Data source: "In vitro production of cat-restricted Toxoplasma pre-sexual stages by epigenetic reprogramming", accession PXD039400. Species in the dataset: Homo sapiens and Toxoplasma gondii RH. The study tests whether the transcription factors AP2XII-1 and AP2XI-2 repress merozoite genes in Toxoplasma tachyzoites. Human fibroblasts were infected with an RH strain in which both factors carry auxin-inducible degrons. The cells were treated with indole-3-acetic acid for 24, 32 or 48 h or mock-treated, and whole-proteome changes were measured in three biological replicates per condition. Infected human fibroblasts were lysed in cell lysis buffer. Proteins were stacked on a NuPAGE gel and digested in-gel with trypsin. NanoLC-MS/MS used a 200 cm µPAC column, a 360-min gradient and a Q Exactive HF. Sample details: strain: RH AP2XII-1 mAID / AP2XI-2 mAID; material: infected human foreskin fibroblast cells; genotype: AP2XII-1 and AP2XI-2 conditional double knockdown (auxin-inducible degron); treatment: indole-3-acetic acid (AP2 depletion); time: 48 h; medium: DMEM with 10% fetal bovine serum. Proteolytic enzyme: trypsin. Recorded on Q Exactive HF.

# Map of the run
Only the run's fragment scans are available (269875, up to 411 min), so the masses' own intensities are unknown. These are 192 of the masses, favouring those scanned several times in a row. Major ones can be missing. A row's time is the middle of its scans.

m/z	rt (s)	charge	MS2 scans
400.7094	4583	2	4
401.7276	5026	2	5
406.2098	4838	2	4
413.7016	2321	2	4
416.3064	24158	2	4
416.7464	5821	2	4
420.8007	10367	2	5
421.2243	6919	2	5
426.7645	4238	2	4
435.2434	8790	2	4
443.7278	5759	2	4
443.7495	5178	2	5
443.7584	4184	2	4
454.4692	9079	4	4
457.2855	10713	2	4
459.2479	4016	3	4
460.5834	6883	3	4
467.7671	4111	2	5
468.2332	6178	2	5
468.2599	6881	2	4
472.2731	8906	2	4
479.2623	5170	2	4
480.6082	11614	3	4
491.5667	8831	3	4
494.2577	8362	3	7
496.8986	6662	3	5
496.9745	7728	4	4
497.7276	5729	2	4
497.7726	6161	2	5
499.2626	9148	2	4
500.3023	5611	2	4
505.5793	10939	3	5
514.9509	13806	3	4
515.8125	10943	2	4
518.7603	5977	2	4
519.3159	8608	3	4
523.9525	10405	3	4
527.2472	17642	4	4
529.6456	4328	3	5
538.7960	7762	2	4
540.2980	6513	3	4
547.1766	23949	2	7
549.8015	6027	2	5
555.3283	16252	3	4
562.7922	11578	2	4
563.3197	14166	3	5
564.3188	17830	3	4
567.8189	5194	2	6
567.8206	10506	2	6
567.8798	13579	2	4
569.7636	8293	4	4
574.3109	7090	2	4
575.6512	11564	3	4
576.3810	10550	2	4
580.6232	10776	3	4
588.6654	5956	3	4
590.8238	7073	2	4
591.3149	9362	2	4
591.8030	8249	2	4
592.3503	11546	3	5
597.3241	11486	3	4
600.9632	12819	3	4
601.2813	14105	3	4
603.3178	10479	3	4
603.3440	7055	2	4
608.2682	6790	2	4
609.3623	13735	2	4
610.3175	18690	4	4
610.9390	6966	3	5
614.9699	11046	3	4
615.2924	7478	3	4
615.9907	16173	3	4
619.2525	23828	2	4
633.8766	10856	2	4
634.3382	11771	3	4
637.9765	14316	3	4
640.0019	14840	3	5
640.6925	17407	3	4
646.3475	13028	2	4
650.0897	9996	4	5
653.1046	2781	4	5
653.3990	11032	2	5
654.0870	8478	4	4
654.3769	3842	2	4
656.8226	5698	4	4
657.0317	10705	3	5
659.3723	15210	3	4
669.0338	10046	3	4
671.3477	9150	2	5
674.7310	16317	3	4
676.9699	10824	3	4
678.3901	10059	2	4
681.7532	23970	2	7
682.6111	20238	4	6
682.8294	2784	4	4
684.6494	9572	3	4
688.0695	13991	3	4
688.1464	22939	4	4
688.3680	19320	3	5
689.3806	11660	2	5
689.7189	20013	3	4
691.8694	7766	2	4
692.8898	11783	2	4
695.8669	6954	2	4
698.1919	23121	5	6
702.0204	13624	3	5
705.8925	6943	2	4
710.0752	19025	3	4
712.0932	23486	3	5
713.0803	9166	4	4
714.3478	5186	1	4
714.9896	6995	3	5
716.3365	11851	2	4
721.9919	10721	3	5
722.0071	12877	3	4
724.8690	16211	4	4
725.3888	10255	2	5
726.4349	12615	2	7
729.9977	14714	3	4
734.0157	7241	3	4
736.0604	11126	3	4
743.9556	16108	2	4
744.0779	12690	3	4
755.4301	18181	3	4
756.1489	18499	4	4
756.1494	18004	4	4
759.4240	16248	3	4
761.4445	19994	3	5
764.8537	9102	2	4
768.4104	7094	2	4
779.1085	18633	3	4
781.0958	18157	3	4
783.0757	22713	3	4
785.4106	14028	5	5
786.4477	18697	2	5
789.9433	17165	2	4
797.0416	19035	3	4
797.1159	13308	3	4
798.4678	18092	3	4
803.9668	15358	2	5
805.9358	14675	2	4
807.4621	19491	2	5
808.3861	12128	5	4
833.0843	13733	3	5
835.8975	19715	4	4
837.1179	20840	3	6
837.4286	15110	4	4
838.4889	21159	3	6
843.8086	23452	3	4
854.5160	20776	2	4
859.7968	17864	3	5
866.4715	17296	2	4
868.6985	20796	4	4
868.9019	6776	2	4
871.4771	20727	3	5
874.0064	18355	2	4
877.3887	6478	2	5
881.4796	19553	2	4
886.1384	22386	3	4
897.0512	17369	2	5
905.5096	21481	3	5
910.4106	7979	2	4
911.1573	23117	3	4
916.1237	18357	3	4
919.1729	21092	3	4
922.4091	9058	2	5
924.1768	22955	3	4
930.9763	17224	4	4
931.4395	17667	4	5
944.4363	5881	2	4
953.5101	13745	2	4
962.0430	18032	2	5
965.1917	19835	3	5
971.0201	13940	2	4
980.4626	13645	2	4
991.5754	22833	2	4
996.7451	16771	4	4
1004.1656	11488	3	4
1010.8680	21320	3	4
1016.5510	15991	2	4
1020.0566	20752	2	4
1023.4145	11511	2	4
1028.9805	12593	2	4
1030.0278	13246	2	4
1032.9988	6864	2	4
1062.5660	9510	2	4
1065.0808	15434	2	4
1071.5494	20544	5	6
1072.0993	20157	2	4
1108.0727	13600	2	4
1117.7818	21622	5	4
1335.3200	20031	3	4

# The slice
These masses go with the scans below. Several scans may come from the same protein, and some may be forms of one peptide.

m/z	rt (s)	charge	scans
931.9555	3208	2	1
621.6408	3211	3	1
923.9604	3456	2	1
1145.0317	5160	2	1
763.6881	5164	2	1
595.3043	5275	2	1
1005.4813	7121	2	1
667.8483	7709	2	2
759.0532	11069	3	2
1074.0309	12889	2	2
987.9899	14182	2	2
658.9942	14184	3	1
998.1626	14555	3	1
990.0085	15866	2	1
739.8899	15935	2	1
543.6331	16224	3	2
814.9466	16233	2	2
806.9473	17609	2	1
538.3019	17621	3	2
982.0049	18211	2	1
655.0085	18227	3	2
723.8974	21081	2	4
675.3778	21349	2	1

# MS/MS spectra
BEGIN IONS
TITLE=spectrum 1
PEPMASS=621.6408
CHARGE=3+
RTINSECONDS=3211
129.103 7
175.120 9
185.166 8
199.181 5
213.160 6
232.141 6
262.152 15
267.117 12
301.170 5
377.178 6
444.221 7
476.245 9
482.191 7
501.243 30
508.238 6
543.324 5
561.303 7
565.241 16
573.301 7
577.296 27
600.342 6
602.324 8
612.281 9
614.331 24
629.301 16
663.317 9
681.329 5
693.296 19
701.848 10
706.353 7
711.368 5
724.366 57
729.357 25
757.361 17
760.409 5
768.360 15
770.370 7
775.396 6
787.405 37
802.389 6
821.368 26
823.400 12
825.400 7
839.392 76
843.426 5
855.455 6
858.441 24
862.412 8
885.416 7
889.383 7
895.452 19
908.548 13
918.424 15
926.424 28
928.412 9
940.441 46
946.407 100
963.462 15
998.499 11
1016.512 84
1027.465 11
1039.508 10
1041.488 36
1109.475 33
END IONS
Possible peptides: {"LVVNSLSSNQQQQM[Oxidation]DR": 0.90}
Peak annotations: 501.243 (y4-CH4SO), 821.368 (y6), 693.296 (y5), 757.361 (y6-CH4SO), 629.301 (y5-CH4SO), 565.241 (y4), 175.120 (y1), 185.166 (a2), 885.416 (y7-CH4SO), 213.160 (b2)

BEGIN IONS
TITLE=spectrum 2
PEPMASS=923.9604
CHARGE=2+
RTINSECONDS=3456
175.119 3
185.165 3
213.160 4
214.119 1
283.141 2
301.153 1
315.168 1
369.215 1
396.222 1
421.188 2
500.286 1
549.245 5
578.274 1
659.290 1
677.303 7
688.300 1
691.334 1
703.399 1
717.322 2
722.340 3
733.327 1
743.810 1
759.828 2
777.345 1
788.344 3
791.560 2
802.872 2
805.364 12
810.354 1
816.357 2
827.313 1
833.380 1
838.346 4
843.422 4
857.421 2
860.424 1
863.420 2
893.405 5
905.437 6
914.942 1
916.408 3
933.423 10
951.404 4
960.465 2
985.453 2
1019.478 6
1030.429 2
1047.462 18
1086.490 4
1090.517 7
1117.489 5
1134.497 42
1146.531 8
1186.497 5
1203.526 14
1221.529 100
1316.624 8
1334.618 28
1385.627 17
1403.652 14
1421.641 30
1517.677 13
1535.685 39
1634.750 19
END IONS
Relative to scan 1, the neutral mass is about 15.99 Da lighter. Recurring here: that scan's b2 and y1. Shifted by that mass: scan 1's y4 to 549.245, y5 to 677.303, y6 to 805.364.
Possible peptides: {"LVVNSLSSNQQQQMDR": 0.99}
Peak annotations: 1221.529 (y10), 1134.497 (y9), 1535.685 (y13), 1421.641 (y12), 1334.618 (y11), 1634.750 (y14), 1047.462 (y8), 1203.526 (y10-H2O), 1517.677 (y13-H2O), 805.364 (y6), 933.423 (y7), 677.303 (y5), 549.245 (y4), 213.160 (b2), 788.344 (y6-NH3), 185.165 (a2), 175.119 (y1), 1030.429 (y8-NH3), 421.188 (y3), 759.828 (y13-NH3++), 283.141 (VNS-H2O internal), 315.168 (NSL internal), 301.153 (VNS internal), 659.290 (y5-H2O), 214.119 (VN internal)

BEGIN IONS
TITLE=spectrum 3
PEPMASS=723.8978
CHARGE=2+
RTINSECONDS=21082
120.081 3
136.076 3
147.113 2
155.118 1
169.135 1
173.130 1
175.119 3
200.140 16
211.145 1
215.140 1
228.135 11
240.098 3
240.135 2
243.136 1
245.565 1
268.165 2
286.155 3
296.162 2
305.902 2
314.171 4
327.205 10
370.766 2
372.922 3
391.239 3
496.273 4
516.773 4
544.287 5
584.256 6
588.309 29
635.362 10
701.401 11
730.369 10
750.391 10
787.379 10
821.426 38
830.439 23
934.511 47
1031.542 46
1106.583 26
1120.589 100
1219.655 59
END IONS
Possible peptides: {"NIVWIADMILMK": 0.99}
Peak annotations: 1120.589 (y9), 1219.655 (y10), 934.511 (y8), 821.426 (y7), 200.140 (a2), 228.135 (b2), 750.391 (y6), 635.362 (y5), 327.205 (b3), 286.155 (VW internal), 391.239 (y3), 147.113 (y1)

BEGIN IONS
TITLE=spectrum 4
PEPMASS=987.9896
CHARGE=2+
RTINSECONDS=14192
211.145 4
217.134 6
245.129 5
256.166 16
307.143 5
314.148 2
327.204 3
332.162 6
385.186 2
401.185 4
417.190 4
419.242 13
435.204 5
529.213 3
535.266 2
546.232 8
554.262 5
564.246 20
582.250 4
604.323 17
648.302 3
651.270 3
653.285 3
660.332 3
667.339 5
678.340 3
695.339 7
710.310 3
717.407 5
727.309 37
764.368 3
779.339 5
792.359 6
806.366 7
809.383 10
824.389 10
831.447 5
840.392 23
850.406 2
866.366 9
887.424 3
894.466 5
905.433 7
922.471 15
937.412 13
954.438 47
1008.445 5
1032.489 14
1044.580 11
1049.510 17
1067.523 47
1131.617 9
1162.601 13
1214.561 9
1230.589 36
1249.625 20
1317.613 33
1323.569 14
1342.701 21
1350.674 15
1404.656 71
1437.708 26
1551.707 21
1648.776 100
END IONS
Possible peptides: {"AALAPFSSYLNLYEQC[Carbamidomethyl]K": 0.99}
Peak annotations: 1648.776 (y13), 1404.656 (y11), 1067.523 (y8), 954.438 (y7), 727.309 (y5), 1230.589 (y9), 1317.613 (y10), 840.392 (y6), 1551.707 (y12), 564.246 (y4), 1049.510 (y8-H2O), 256.166 (b3), 937.412 (y7-NH3), 546.232 (y4-H2O), 695.339 (PFSSYL internal), 332.162 (PFS internal), 217.134 (PF-CO internal), 307.143 (y2), 435.204 (y3), 245.129 (PF internal), 417.190 (y3-H2O), 327.204 (b4), 314.148 (PFS-H2O internal)

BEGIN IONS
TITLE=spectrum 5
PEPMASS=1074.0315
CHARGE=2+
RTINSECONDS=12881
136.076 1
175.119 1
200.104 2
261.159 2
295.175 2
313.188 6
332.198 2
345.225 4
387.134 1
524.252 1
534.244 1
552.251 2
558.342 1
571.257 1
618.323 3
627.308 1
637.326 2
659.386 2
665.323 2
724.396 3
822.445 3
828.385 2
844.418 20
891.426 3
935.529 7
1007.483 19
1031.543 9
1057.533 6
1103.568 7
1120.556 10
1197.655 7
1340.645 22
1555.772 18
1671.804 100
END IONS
Possible peptides: {"QALYPSFGYLYPEGTDGLR": 0.99}
Peak annotations: 1671.804 (y15), 1340.645 (y12), 844.418 (y8), 1007.483 (y9), 313.188 (b3), 345.225 (y3), 618.323 (y6), 552.251 (PSFGY internal), 295.175 (b3-H2O), 200.104 (b2), 136.076 (Imm-Y), 175.119 (y1)

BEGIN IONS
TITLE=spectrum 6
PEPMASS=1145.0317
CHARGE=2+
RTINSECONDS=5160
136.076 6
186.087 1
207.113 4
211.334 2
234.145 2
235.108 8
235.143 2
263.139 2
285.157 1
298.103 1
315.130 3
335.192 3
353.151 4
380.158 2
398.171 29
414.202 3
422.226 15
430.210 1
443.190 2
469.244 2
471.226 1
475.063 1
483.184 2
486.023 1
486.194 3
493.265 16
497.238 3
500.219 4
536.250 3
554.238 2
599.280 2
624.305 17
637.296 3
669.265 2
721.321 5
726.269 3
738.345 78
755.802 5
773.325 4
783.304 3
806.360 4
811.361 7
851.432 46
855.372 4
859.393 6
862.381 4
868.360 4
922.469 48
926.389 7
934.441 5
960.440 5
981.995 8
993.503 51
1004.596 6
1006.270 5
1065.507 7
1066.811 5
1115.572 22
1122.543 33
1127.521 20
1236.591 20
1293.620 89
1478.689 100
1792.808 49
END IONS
Possible peptides: {"SFYVGQEGQGNEAAINMASTSK": 0.99}
Peak annotations: 1478.689 (y15), 1293.620 (y13), 738.345 (y7), 993.503 (y10), 1792.808 (y18), 922.469 (y9), 851.432 (y8), 1122.543 (y11), 398.171 (b3), 1236.591 (y12), 624.305 (y6), 493.265 (y5), 422.226 (y4), 235.108 (b2), 811.361 (b7), 859.393 (y17-H2O++), 136.076 (Imm-Y), 721.321 (y7-NH3), 207.113 (a2), 335.192 (y3), 315.130 (GQE internal), 497.238 (b4), 536.250 (b5-H2O), 414.202 (VGQE internal), 235.143 (YV-CO internal), 234.145 (y2), 263.139 (YV internal), 380.158 (b3-H2O), 443.190 (QEGQ internal), 469.244 (a4), 285.157 (VGQ internal), 430.210 (AINM internal), 186.087 (GQ internal)

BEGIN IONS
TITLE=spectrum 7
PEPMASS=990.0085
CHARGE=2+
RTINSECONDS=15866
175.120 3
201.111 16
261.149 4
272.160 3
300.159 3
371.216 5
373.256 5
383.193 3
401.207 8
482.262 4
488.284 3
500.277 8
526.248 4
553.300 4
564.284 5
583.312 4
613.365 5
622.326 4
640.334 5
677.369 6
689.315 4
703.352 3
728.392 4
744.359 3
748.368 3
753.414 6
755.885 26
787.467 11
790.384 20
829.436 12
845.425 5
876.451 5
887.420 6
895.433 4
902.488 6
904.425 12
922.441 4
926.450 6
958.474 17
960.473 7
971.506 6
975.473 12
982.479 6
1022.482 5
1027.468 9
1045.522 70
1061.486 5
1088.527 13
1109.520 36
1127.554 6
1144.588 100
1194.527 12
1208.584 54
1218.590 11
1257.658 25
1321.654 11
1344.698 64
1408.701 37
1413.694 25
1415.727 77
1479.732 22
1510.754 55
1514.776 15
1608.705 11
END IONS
Possible peptides: {"SLAEVASIVSETDIELM[Oxidation]R": 0.99}
Peak annotations: 1144.588 (y10-CH4SO), 1415.727 (b14), 1045.522 (y9-CH4SO), 1344.698 (y12-CH4SO), 1208.584 (y10), 1408.701 (y12), 1109.520 (y9), 1479.732 (y13), 1321.654 (y11), 401.207 (b4), 500.277 (b5), 753.414 (b8-H2O), 677.369 (y5), 564.284 (y4), 1022.482 (y8), 613.365 (y5-CH4SO), 845.425 (y15-H2O++), 640.334 (b7-H2O), 482.262 (b5-H2O), 553.300 (b6-H2O), 728.392 (y6-CH4SO), 175.120 (y1), 272.160 (b3), 383.193 (b4-H2O)

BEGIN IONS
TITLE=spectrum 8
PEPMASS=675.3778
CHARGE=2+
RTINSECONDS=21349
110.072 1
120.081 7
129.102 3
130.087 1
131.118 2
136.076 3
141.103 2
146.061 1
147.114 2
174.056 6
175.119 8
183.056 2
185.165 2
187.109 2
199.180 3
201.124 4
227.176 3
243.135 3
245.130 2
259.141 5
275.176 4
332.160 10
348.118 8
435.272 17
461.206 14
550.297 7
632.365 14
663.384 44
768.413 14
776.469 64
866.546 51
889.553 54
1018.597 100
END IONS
Possible peptides: {"SIMEM[Oxidation]LRLKGR": 0.80}
Peak annotations: 1018.597 (y8), 889.553 (y7), 461.206 (b4), 332.160 (b3), 175.119 (y1), 201.124 (b2), 245.130 (IM internal)

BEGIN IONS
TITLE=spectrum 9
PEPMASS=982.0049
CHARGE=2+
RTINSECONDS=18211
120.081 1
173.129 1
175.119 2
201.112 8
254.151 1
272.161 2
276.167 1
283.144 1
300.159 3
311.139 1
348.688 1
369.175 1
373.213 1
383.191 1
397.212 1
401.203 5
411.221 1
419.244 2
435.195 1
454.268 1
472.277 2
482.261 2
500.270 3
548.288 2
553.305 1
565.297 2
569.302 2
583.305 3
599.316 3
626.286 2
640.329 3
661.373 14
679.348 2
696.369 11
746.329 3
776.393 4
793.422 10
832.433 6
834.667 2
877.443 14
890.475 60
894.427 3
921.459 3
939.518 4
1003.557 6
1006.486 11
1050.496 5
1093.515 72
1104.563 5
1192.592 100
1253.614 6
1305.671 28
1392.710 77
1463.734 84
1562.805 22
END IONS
Relative to scan 7, the neutral mass is about 16.01 Da lighter. Shared peaks include that scan's b3, b4, b5 and y1. Shifted by that mass: that scan's y4 to 548.288, y5 to 661.373, y8 to 1006.486, y9 to 1093.515, y10 to 1192.592.
Possible peptides: {"SLAEVASIVSETDIELMR": 0.99}
Peak annotations: 1192.592 (y10), 1463.734 (y13), 1392.710 (y12), 1093.515 (y9), 1305.671 (y11), 1562.805 (y14), 661.373 (y5), 877.443 (y7), 1006.486 (y8), 401.203 (b4), 939.518 (b10-H2O), 776.393 (y6), 640.329 (b7-H2O), 500.270 (b5), 272.161 (b3), 482.261 (b5-H2O), 548.288 (y4), 419.244 (y3), 472.277 (a5), 175.119 (y1), 383.191 (b4-H2O), 553.305 (b6-H2O), 173.129 (a2), 254.151 (b3-H2O)

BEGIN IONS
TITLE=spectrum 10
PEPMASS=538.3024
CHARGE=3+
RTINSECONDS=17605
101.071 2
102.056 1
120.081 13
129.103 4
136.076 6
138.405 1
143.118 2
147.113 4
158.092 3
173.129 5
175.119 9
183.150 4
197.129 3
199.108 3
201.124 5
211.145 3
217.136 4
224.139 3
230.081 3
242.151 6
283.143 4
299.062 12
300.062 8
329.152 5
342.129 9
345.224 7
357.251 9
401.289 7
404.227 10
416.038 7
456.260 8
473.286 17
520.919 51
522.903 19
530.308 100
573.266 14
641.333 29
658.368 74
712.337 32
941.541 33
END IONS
Possible peptides: {"MIDNVVGLIQGALNR": 0.90}
Peak annotations: 530.308 (y5), 658.368 (y6), 941.541 (y9), 712.337 (b7-NH3), 641.333 (y6-NH3), 473.286 (y4), 573.266 (b5), 175.119 (y1), 456.260 (y4-NH3), 242.151 (IQ internal), 217.136 (a2), 158.092 (y1-NH3), 101.071 (Imm-Q)

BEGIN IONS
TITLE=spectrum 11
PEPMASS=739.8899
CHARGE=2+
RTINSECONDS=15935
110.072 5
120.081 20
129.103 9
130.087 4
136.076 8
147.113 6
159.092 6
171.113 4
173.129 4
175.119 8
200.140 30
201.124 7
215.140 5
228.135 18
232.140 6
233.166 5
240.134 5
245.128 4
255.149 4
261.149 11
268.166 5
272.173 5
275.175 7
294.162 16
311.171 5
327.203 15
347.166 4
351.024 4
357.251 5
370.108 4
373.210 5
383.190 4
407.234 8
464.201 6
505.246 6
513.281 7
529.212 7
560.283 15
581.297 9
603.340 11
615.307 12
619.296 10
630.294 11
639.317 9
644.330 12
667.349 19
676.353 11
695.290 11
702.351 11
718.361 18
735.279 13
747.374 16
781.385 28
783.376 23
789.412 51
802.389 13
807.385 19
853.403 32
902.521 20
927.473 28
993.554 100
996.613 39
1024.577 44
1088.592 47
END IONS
Relative to scan 3, the neutral mass is about 31.98 Da heavier. Recurring here: scan 3's b2, b3 and y1. Shifted by that mass: that scan's y5 to 667.349.
Possible peptides: {"NIVWIADM[Oxidation]ILM[Oxidation]K": 0.98}
Peak annotations: 200.140 (a2), 667.349 (y5), 228.135 (b2), 327.203 (b3), 129.103 (y1-H2O), 407.234 (y3), 513.281 (b4), 147.113 (y1), 159.092 (Imm-W), 130.087 (y1-NH3)

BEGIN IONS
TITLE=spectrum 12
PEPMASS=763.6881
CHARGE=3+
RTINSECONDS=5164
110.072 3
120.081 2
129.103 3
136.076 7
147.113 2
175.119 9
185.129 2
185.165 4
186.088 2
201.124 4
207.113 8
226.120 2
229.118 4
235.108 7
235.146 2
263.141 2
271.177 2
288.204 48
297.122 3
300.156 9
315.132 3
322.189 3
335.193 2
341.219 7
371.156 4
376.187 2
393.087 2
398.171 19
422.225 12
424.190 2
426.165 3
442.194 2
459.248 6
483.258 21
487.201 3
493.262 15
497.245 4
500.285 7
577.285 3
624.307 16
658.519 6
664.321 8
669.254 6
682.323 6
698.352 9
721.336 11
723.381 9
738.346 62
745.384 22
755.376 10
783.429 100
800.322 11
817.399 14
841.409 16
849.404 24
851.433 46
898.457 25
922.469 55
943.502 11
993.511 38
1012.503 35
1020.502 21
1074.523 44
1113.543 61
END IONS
Same neutral mass as scan 6, at another charge and at about the same time. Recurring here: that scan's y3, y4, y5, y6, y7, y8, y9 and y10.
Possible peptides: {"SFYVGQEGQGNEAAINMASTSK": 0.99}
Peak annotations: 738.346 (y7), 922.469 (y9), 851.433 (y8), 993.511 (y10), 398.171 (b3), 624.307 (y6), 493.262 (y5), 422.225 (y4), 664.321 (b6-H2O), 207.113 (a2), 136.076 (Imm-Y), 235.108 (b2), 682.323 (b6), 497.245 (b4), 129.103 (y1-H2O), 297.122 (GQE-H2O internal), 315.132 (GQE internal), 120.081 (Imm-F), 147.113 (y1), 335.193 (y3)

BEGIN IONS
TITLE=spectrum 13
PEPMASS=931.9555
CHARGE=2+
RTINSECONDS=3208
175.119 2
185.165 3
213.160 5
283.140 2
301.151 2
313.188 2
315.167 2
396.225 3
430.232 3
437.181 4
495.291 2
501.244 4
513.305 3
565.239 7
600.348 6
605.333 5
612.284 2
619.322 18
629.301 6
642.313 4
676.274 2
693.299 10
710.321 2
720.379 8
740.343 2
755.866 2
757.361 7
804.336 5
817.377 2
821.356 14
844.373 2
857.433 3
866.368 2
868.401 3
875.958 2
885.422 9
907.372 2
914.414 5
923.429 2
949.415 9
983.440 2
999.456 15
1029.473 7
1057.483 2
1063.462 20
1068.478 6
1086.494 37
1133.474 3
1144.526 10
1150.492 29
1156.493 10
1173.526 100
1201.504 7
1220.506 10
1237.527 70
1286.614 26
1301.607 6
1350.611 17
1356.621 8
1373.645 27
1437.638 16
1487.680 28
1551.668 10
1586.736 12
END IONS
Same neutral mass as scan 1, at another charge and at about the same time. The peaks in common include that scan's b2, y1, y4, y5 and y6.
Possible peptides: {"LVVNSLSSNQQQQM[Oxidation]DR": 0.99}
Peak annotations: 1173.526 (y10-CH4SO), 1237.527 (y10), 1086.494 (y9-CH4SO), 1150.492 (y9), 1487.680 (y13-CH4SO), 1373.645 (y12-CH4SO), 1286.614 (y11-CH4SO), 1063.462 (y8), 1350.611 (y11), 1437.638 (y12), 999.456 (y8-CH4SO), 821.356 (y6), 693.299 (y5), 1220.506 (y10-NH3), 1551.668 (y13), 885.422 (y7-CH4SO), 949.415 (y7), 565.239 (y4), 757.361 (y6-CH4SO), 629.301 (y5-CH4SO), 804.336 (y6-NH3), 213.160 (b2), 501.244 (y4-CH4SO), 437.181 (y3), 1133.474 (y9-NH3), 185.165 (a2), 513.305 (b5), 283.140 (VNS-H2O internal), 175.119 (y1), 710.321 (y12-H2O++), 301.151 (VNS internal), 313.188 (VVN internal), 315.167 (NSL internal), 495.291 (b5-H2O), 676.274 (y5-NH3)

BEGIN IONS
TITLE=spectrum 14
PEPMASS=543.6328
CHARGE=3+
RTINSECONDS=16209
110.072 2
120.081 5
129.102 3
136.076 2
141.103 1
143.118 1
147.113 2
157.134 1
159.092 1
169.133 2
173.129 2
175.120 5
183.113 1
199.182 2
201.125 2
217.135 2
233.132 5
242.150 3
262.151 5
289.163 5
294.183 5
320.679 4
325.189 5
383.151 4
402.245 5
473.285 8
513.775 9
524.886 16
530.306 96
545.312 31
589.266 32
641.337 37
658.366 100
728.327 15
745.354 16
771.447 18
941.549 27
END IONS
Compared with scan 10, this peptide measures about 15.99 Da heavier. The peaks in common include scan 10's y1, y4, y5, y6 and y9. Shifted by that mass: that scan's b5 to 589.266.
Possible peptides: {"M[Oxidation]IDNVVGLIQGALNR": 0.99}
Peak annotations: 658.366 (y6), 530.306 (y5), 641.337 (y6-NH3), 589.266 (b5), 941.549 (y9), 771.447 (y7), 745.354 (b7), 728.327 (b7-NH3), 473.285 (y4), 402.245 (y3), 175.120 (y1), 289.163 (y2), 233.132 (a2), 242.150 (IQ internal)

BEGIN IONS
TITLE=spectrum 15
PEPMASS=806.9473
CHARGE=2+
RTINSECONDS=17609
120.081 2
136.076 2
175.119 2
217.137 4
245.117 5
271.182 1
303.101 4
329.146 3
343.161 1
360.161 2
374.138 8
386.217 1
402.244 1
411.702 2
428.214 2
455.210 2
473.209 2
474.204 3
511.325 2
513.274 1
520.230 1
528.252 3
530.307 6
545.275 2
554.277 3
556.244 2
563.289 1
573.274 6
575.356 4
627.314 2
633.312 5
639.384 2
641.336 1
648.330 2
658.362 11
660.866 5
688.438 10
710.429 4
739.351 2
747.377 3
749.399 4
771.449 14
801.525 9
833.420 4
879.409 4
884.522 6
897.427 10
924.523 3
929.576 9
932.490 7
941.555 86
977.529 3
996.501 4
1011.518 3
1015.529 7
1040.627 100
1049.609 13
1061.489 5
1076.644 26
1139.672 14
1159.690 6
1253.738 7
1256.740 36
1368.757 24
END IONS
The same neutral mass as scan 10, in a different charge state and at about the same time. Shared peaks include scan 10's b5, y1, y5, y6 and y9.
Possible peptides: {"MIDNVVGLIQGALNR": 0.99}
Peak annotations: 1040.627 (y10), 941.555 (y9), 1368.757 (y13), 771.449 (y7), 658.362 (y6), 1253.738 (y12), 573.274 (b5), 530.307 (y5), 884.522 (y8), 217.137 (a2), 329.146 (DNV internal), 474.204 (b4), 924.523 (y9-NH3), 175.119 (y1), 556.244 (b5-NH3), 545.275 (a5), 428.214 (DNVV internal), 360.161 (b3), 641.336 (y6-NH3), 513.274 (y5-NH3), 402.244 (y3), 343.161 (IDN internal)
Further peaks fit a co-eluting peptide: HIGM[Oxidation]VAGGTGVTPM[Oxidation]FQLLSSILR, charge 3, m/z 806.43; its peaks: 455.210 (b4), 554.277 (b5), 575.356 (y5), 688.438 (y6), 801.525 (y7), 897.427 (b10), 929.576 (y8), 996.501 (b11), 1076.644 (y9)

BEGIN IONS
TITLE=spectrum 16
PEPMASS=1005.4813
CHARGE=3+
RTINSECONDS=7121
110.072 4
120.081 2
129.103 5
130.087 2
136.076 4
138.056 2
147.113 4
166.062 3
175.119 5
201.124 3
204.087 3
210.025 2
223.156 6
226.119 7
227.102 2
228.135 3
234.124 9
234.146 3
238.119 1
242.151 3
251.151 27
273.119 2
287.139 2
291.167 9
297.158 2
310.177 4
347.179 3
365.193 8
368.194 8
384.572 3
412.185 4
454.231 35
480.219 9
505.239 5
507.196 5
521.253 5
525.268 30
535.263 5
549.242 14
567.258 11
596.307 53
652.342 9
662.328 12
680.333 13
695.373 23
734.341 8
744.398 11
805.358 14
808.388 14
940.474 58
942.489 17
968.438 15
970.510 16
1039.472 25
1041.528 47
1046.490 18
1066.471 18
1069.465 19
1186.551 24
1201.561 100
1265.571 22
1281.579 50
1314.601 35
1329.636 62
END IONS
Possible peptides: no reliable match
A peptide near this m/z would explain some peaks: LHNDSIQC[Carbamidomethyl]AFQVAAYGSK, charge 2, m/z 1004.98; its peaks: 147.113 (y1), 234.146 (y2), 251.151 (b2), 291.167 (y3), 365.193 (b3), 454.231 (y4), 480.219 (b4), 525.268 (y5), 596.307 (y6), 680.333 (b6), 695.373 (y7), 1201.561 (y11)

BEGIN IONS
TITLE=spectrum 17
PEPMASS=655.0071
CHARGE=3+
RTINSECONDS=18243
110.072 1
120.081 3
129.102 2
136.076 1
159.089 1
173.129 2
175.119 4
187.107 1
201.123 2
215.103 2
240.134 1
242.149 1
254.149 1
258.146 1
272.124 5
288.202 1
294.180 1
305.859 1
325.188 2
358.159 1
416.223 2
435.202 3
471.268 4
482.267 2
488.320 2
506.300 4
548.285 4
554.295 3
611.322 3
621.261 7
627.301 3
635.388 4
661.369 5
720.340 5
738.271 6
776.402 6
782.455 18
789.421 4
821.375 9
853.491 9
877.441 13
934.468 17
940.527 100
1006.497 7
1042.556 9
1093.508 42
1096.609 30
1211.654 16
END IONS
Same neutral mass as scan 9, at another charge. The peaks in common include that scan's y1, y4, y5, y6, y7, y8 and y9.
Possible peptides: {"SLAEVASIVSETDIELMR": 0.90}
Peak annotations: 1093.508 (y9), 877.441 (y7), 1006.497 (y8), 776.402 (y6), 661.369 (y5), 548.285 (y4), 175.119 (y1), 173.129 (a2), 201.123 (b2), 482.267 (b5-H2O), 358.159 (DIE internal), 258.146 (VAS internal), 240.134 (VAS-H2O internal), 254.149 (b3-H2O)
Further peaks fit a co-eluting peptide: VDGVSAFFSLLR, charge 2, m/z 655.86; its peaks: 215.103 (b2), 272.124 (b3), 288.202 (y2), 488.320 (y4), 635.388 (y5), 782.455 (y6), 853.491 (y7), 940.527 (y8), 1096.609 (y10)

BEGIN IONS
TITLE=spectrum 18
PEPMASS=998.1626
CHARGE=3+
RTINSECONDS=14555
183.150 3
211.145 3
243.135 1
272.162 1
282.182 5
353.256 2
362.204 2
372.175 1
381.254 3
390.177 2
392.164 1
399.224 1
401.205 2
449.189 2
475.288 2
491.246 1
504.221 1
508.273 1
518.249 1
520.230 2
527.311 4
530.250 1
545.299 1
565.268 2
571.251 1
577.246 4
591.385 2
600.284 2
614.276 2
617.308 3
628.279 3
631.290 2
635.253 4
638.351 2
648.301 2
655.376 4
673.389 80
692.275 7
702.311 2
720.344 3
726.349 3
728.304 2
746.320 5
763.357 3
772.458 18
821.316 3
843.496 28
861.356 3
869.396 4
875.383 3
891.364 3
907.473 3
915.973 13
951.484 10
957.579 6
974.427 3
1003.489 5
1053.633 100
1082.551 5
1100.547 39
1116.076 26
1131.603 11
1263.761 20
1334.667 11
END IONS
Possible peptides: {"SALEETDYGPFM[Oxidation]QDEPLPLAVPTLSQK": 0.90}
Peak annotations: 1053.633 (y10), 673.389 (y6), 843.496 (y8), 1263.761 (y12), 772.458 (y7), 746.320 (b7), 282.182 (PLA internal), 655.376 (y6-H2O), 527.311 (y10++), 635.253 (PFM[Oxidation]QD internal), 183.150 (PL-CO internal), 891.364 (b8-H2O), 381.254 (PLAV internal), 211.145 (PL internal), 475.288 (y4), 449.189 (GPFM[Oxidation] internal), 362.204 (y3), 401.205 (b4), 728.304 (b7-H2O), 631.290 (b6), 591.385 (PLPLAV internal), 243.135 (LE internal), 392.164 (PFM[Oxidation] internal), 272.162 (b3), 530.250 (b5), 399.224 (PTLS internal), 372.175 (LEE internal)

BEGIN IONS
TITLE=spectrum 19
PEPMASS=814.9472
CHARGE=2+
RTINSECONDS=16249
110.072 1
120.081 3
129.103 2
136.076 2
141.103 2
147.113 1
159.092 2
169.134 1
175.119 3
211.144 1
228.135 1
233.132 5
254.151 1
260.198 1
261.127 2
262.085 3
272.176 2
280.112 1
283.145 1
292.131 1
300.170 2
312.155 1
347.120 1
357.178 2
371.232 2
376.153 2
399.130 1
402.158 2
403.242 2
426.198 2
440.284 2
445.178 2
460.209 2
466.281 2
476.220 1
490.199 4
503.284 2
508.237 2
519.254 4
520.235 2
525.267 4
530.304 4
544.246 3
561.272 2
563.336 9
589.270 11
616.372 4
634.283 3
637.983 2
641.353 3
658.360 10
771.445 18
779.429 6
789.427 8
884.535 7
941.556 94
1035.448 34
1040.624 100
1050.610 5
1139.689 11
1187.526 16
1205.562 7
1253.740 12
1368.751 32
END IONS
The same neutral mass as scan 14, at another charge. Shared peaks include that scan's b5, y1, y5, y6, y7 and y9.
Possible peptides: {"M[Oxidation]IDNVVGLIQGALNR": 0.99}
Peak annotations: 1040.624 (y10), 941.556 (y9), 1368.751 (y13), 771.445 (y7), 1253.740 (y12), 589.270 (b5), 1139.689 (y11), 658.360 (y6), 884.535 (y8), 233.132 (a2), 530.304 (y5), 490.199 (b4), 525.267 (b5-CH4SO), 175.119 (y1), 261.127 (b2), 561.272 (a5), 376.153 (b3), 426.198 (b4-CH4SO), 312.155 (b3-CH4SO), 228.135 (LN internal)

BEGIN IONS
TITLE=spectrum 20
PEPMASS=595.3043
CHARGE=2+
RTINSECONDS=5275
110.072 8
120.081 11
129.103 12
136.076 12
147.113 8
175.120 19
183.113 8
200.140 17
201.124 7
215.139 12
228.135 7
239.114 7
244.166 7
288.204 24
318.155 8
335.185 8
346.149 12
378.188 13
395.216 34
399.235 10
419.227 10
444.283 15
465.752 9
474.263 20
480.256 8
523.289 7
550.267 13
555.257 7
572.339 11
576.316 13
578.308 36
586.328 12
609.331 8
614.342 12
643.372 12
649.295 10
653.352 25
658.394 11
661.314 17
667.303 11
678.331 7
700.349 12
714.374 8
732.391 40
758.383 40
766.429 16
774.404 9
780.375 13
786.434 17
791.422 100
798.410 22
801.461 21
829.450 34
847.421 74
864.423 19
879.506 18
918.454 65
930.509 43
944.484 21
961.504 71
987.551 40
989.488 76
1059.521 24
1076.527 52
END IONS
Possible peptides: {"LSAADSLEDLR": 0.90}
Peak annotations: 989.488 (y9), 847.421 (y7), 918.454 (y8), 1076.527 (y10), 732.391 (y6), 288.204 (y2), 175.120 (y1), 714.374 (y6-H2O), 183.113 (b2-H2O), 201.124 (b2), 244.166 (a3)

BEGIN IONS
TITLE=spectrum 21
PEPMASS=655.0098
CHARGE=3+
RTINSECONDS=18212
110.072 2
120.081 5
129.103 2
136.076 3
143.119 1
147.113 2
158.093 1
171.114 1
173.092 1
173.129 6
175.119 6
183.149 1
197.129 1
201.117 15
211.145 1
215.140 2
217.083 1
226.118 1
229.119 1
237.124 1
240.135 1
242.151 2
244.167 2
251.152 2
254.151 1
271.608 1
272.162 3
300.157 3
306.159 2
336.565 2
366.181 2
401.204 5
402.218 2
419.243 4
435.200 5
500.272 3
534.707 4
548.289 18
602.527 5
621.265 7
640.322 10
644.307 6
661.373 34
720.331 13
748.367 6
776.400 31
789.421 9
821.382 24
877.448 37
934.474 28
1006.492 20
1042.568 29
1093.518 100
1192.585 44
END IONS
The same precursor as scan 17. Recurring here: scan 17's y1, y4, y5, y6, y7, y8 and y9.
Possible peptides: {"SLAEVASIVSETDIELMR": 0.99}
Peak annotations: 1093.518 (y9), 1192.585 (y10), 877.448 (y7), 661.373 (y5), 776.400 (y6), 1006.492 (y8), 548.289 (y4), 640.322 (b7-H2O), 173.129 (a2), 175.119 (y1), 401.204 (b4), 419.243 (y3), 500.272 (b5), 300.157 (AEV internal), 272.162 (b3), 402.218 (y3-NH3), 306.159 (y2), 244.167 (a3), 217.083 (SE internal), 171.114 (VA internal), 254.151 (b3-H2O), 229.119 (EV internal), 143.119 (VA-CO internal), 158.093 (y1-NH3)

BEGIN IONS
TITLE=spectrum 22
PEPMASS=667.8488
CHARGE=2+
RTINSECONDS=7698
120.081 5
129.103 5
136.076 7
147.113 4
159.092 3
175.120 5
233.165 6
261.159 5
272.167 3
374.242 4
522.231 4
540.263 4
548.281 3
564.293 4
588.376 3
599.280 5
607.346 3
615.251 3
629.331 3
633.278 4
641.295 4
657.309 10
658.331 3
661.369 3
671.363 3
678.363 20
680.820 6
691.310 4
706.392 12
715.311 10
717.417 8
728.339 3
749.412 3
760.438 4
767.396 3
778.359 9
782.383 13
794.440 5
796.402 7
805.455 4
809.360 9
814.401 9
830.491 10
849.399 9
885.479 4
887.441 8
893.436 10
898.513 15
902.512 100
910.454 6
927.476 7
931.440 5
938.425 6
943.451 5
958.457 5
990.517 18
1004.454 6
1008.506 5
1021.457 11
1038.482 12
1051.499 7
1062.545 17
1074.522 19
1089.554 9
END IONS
Possible peptides: {"SALC[Carbamidomethyl]PVSSPFLR isolated at M+1": 0.75}
Peak annotations: 902.512 (y8), 1062.545 (y9), 706.392 (y6), 120.081 (Imm-F), 175.120 (y1), 885.479 (y8-NH3), 805.455 (y7)

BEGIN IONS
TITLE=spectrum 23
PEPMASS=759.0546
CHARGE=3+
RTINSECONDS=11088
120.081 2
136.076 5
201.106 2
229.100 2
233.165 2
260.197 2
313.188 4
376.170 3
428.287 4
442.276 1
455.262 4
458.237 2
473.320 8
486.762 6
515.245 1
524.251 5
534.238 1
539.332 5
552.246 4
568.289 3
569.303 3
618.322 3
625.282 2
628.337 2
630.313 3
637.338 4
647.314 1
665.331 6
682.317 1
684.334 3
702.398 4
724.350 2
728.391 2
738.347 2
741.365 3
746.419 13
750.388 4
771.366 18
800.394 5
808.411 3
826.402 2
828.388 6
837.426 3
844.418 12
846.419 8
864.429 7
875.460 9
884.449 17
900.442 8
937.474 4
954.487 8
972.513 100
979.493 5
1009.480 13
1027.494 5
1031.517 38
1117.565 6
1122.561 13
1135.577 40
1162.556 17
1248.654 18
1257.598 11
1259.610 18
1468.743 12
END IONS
Relative to scan 5, this peptide measures about 128.09 Da heavier. Recurring here: scan 5's b3. Shifted by that mass: scan 5's y3 to 473.320 (y4 here), y6 to 746.419 (y7 here), y8 to 972.513 (y9 here), y9 to 1135.577 (y10 here), y12 to 1468.743 (y13 here).
Possible peptides: {"QALYPSFGYLYPEGTDGLRK": 0.99}
Peak annotations: 972.513 (y9), 1135.577 (y10), 1248.654 (y11), 1009.480 (b9-H2O), 746.419 (y7), 1122.561 (b10-H2O), 1468.743 (y13), 875.460 (y8), 473.320 (y4), 954.487 (y9-H2O), 900.442 (y16++), 846.419 (b8-H2O), 864.429 (b8), 665.331 (PSFGYL internal), 486.762 (y9++), 1117.565 (y10-H2O), 1027.494 (b9), 136.076 (Imm-Y), 313.188 (b3), 552.246 (PSFGY internal), 568.289 (y10++), 808.411 (y14++), 120.081 (Imm-F), 458.237 (b4-H2O)

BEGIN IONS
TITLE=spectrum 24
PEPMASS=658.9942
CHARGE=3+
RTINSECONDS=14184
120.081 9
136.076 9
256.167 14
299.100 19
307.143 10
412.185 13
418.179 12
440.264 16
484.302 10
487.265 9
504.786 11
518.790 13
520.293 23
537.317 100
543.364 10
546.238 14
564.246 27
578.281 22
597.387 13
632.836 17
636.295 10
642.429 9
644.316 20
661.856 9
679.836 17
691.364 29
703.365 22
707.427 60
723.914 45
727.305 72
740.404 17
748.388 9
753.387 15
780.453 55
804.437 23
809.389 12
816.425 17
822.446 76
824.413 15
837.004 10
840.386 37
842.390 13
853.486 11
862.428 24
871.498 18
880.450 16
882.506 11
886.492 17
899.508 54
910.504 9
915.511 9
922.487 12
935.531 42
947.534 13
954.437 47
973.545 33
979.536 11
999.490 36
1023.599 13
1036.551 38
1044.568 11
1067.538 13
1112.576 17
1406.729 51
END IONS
The same neutral mass as scan 4, in a different charge state and at about the same time. Shared peaks include scan 4's b3, y2, y4, y5, y6, y7 and y8.
Possible peptides: {"AALAPFSSYLNLYEQC[Carbamidomethyl]K": 0.90}
Peak annotations: 727.305 (y5), 954.437 (y7), 840.386 (y6), 564.246 (y4), 256.167 (b3), 546.238 (y4-H2O), 1067.538 (y8), 412.185 (y6-NH3++), 418.179 (y3-NH3), 307.143 (y2), 120.081 (Imm-F), 136.076 (Imm-Y)

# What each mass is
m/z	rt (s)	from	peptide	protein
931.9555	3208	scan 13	LVVNSLSSNQQQQM[Oxidation]DR	Putative vacuolar ATP synthase subunit d (A0A125YPI3)
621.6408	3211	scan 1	LVVNSLSSNQQQQM[Oxidation]DR	Putative vacuolar ATP synthase subunit d (A0A125YPI3)
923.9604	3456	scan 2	LVVNSLSSNQQQQMDR	Putative vacuolar ATP synthase subunit d (A0A125YPI3)
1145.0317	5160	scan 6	SFYVGQEGQGNEAAINMASTSK	Putative vacuolar ATP synthase subunit d (A0A125YPI3)
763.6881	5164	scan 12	SFYVGQEGQGNEAAINMASTSK	Putative vacuolar ATP synthase subunit d (A0A125YPI3)
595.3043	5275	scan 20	LSAADSLEDLR	Putative vacuolar ATP synthase subunit d (A0A125YPI3)
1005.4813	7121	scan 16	unknown	-
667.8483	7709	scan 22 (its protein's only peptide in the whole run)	SALC[Carbamidomethyl]PVSSPFLR isolated at M+1 (uncertain)	Uncharacterized protein (V4ZKI8), if the peptide is right (rests on one peptide)
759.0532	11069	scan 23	QALYPSFGYLYPEGTDGLRK	Putative vacuolar ATP synthase subunit d (A0A125YPI3)
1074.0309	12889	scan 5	QALYPSFGYLYPEGTDGLR	Putative vacuolar ATP synthase subunit d (A0A125YPI3)
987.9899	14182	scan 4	AALAPFSSYLNLYEQC[Carbamidomethyl]K	Putative vacuolar ATP synthase subunit d (A0A125YPI3)
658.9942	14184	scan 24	AALAPFSSYLNLYEQC[Carbamidomethyl]K	Putative vacuolar ATP synthase subunit d (A0A125YPI3)
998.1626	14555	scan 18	SALEETDYGPFM[Oxidation]QDEPLPLAVPTLSQK	Putative vacuolar ATP synthase subunit d (A0A125YPI3)
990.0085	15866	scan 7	SLAEVASIVSETDIELM[Oxidation]R	Putative vacuolar ATP synthase subunit d (A0A125YPI3)
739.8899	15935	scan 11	NIVWIADM[Oxidation]ILM[Oxidation]K	Putative vacuolar ATP synthase subunit d (A0A125YPI3)
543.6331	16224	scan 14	M[Oxidation]IDNVVGLIQGALNR	Putative vacuolar ATP synthase subunit d (A0A125YPI3)
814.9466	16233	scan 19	M[Oxidation]IDNVVGLIQGALNR	Putative vacuolar ATP synthase subunit d (A0A125YPI3)
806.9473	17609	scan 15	MIDNVVGLIQGALNR	Putative vacuolar ATP synthase subunit d (A0A125YPI3)
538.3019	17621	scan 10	MIDNVVGLIQGALNR	Putative vacuolar ATP synthase subunit d (A0A125YPI3)
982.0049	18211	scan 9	SLAEVASIVSETDIELMR	Putative vacuolar ATP synthase subunit d (A0A125YPI3)
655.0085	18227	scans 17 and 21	SLAEVASIVSETDIELMR	Putative vacuolar ATP synthase subunit d (A0A125YPI3)
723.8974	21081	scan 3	NIVWIADMILMK	Putative vacuolar ATP synthase subunit d (A0A125YPI3)
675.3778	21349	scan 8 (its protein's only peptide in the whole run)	SIMEM[Oxidation]LRLKGR (uncertain)	KCNV1, if the peptide is right (rests on one peptide)

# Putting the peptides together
- Scans 1, 2, 3, 4, 5, 6, 7, 9, 10, 11, 12, 13, 14, 15, 17, 18, 19, 20, 21, 23 and 24: 10 peptides of Putative vacuolar ATP synthase subunit d (BN1205_075430, A0A125YPI3, Toxoplasma gondii). These scans cover residues 33-70, 102-116, 186-203, 244-279, 288-326 and 368-379 of its 396 residues.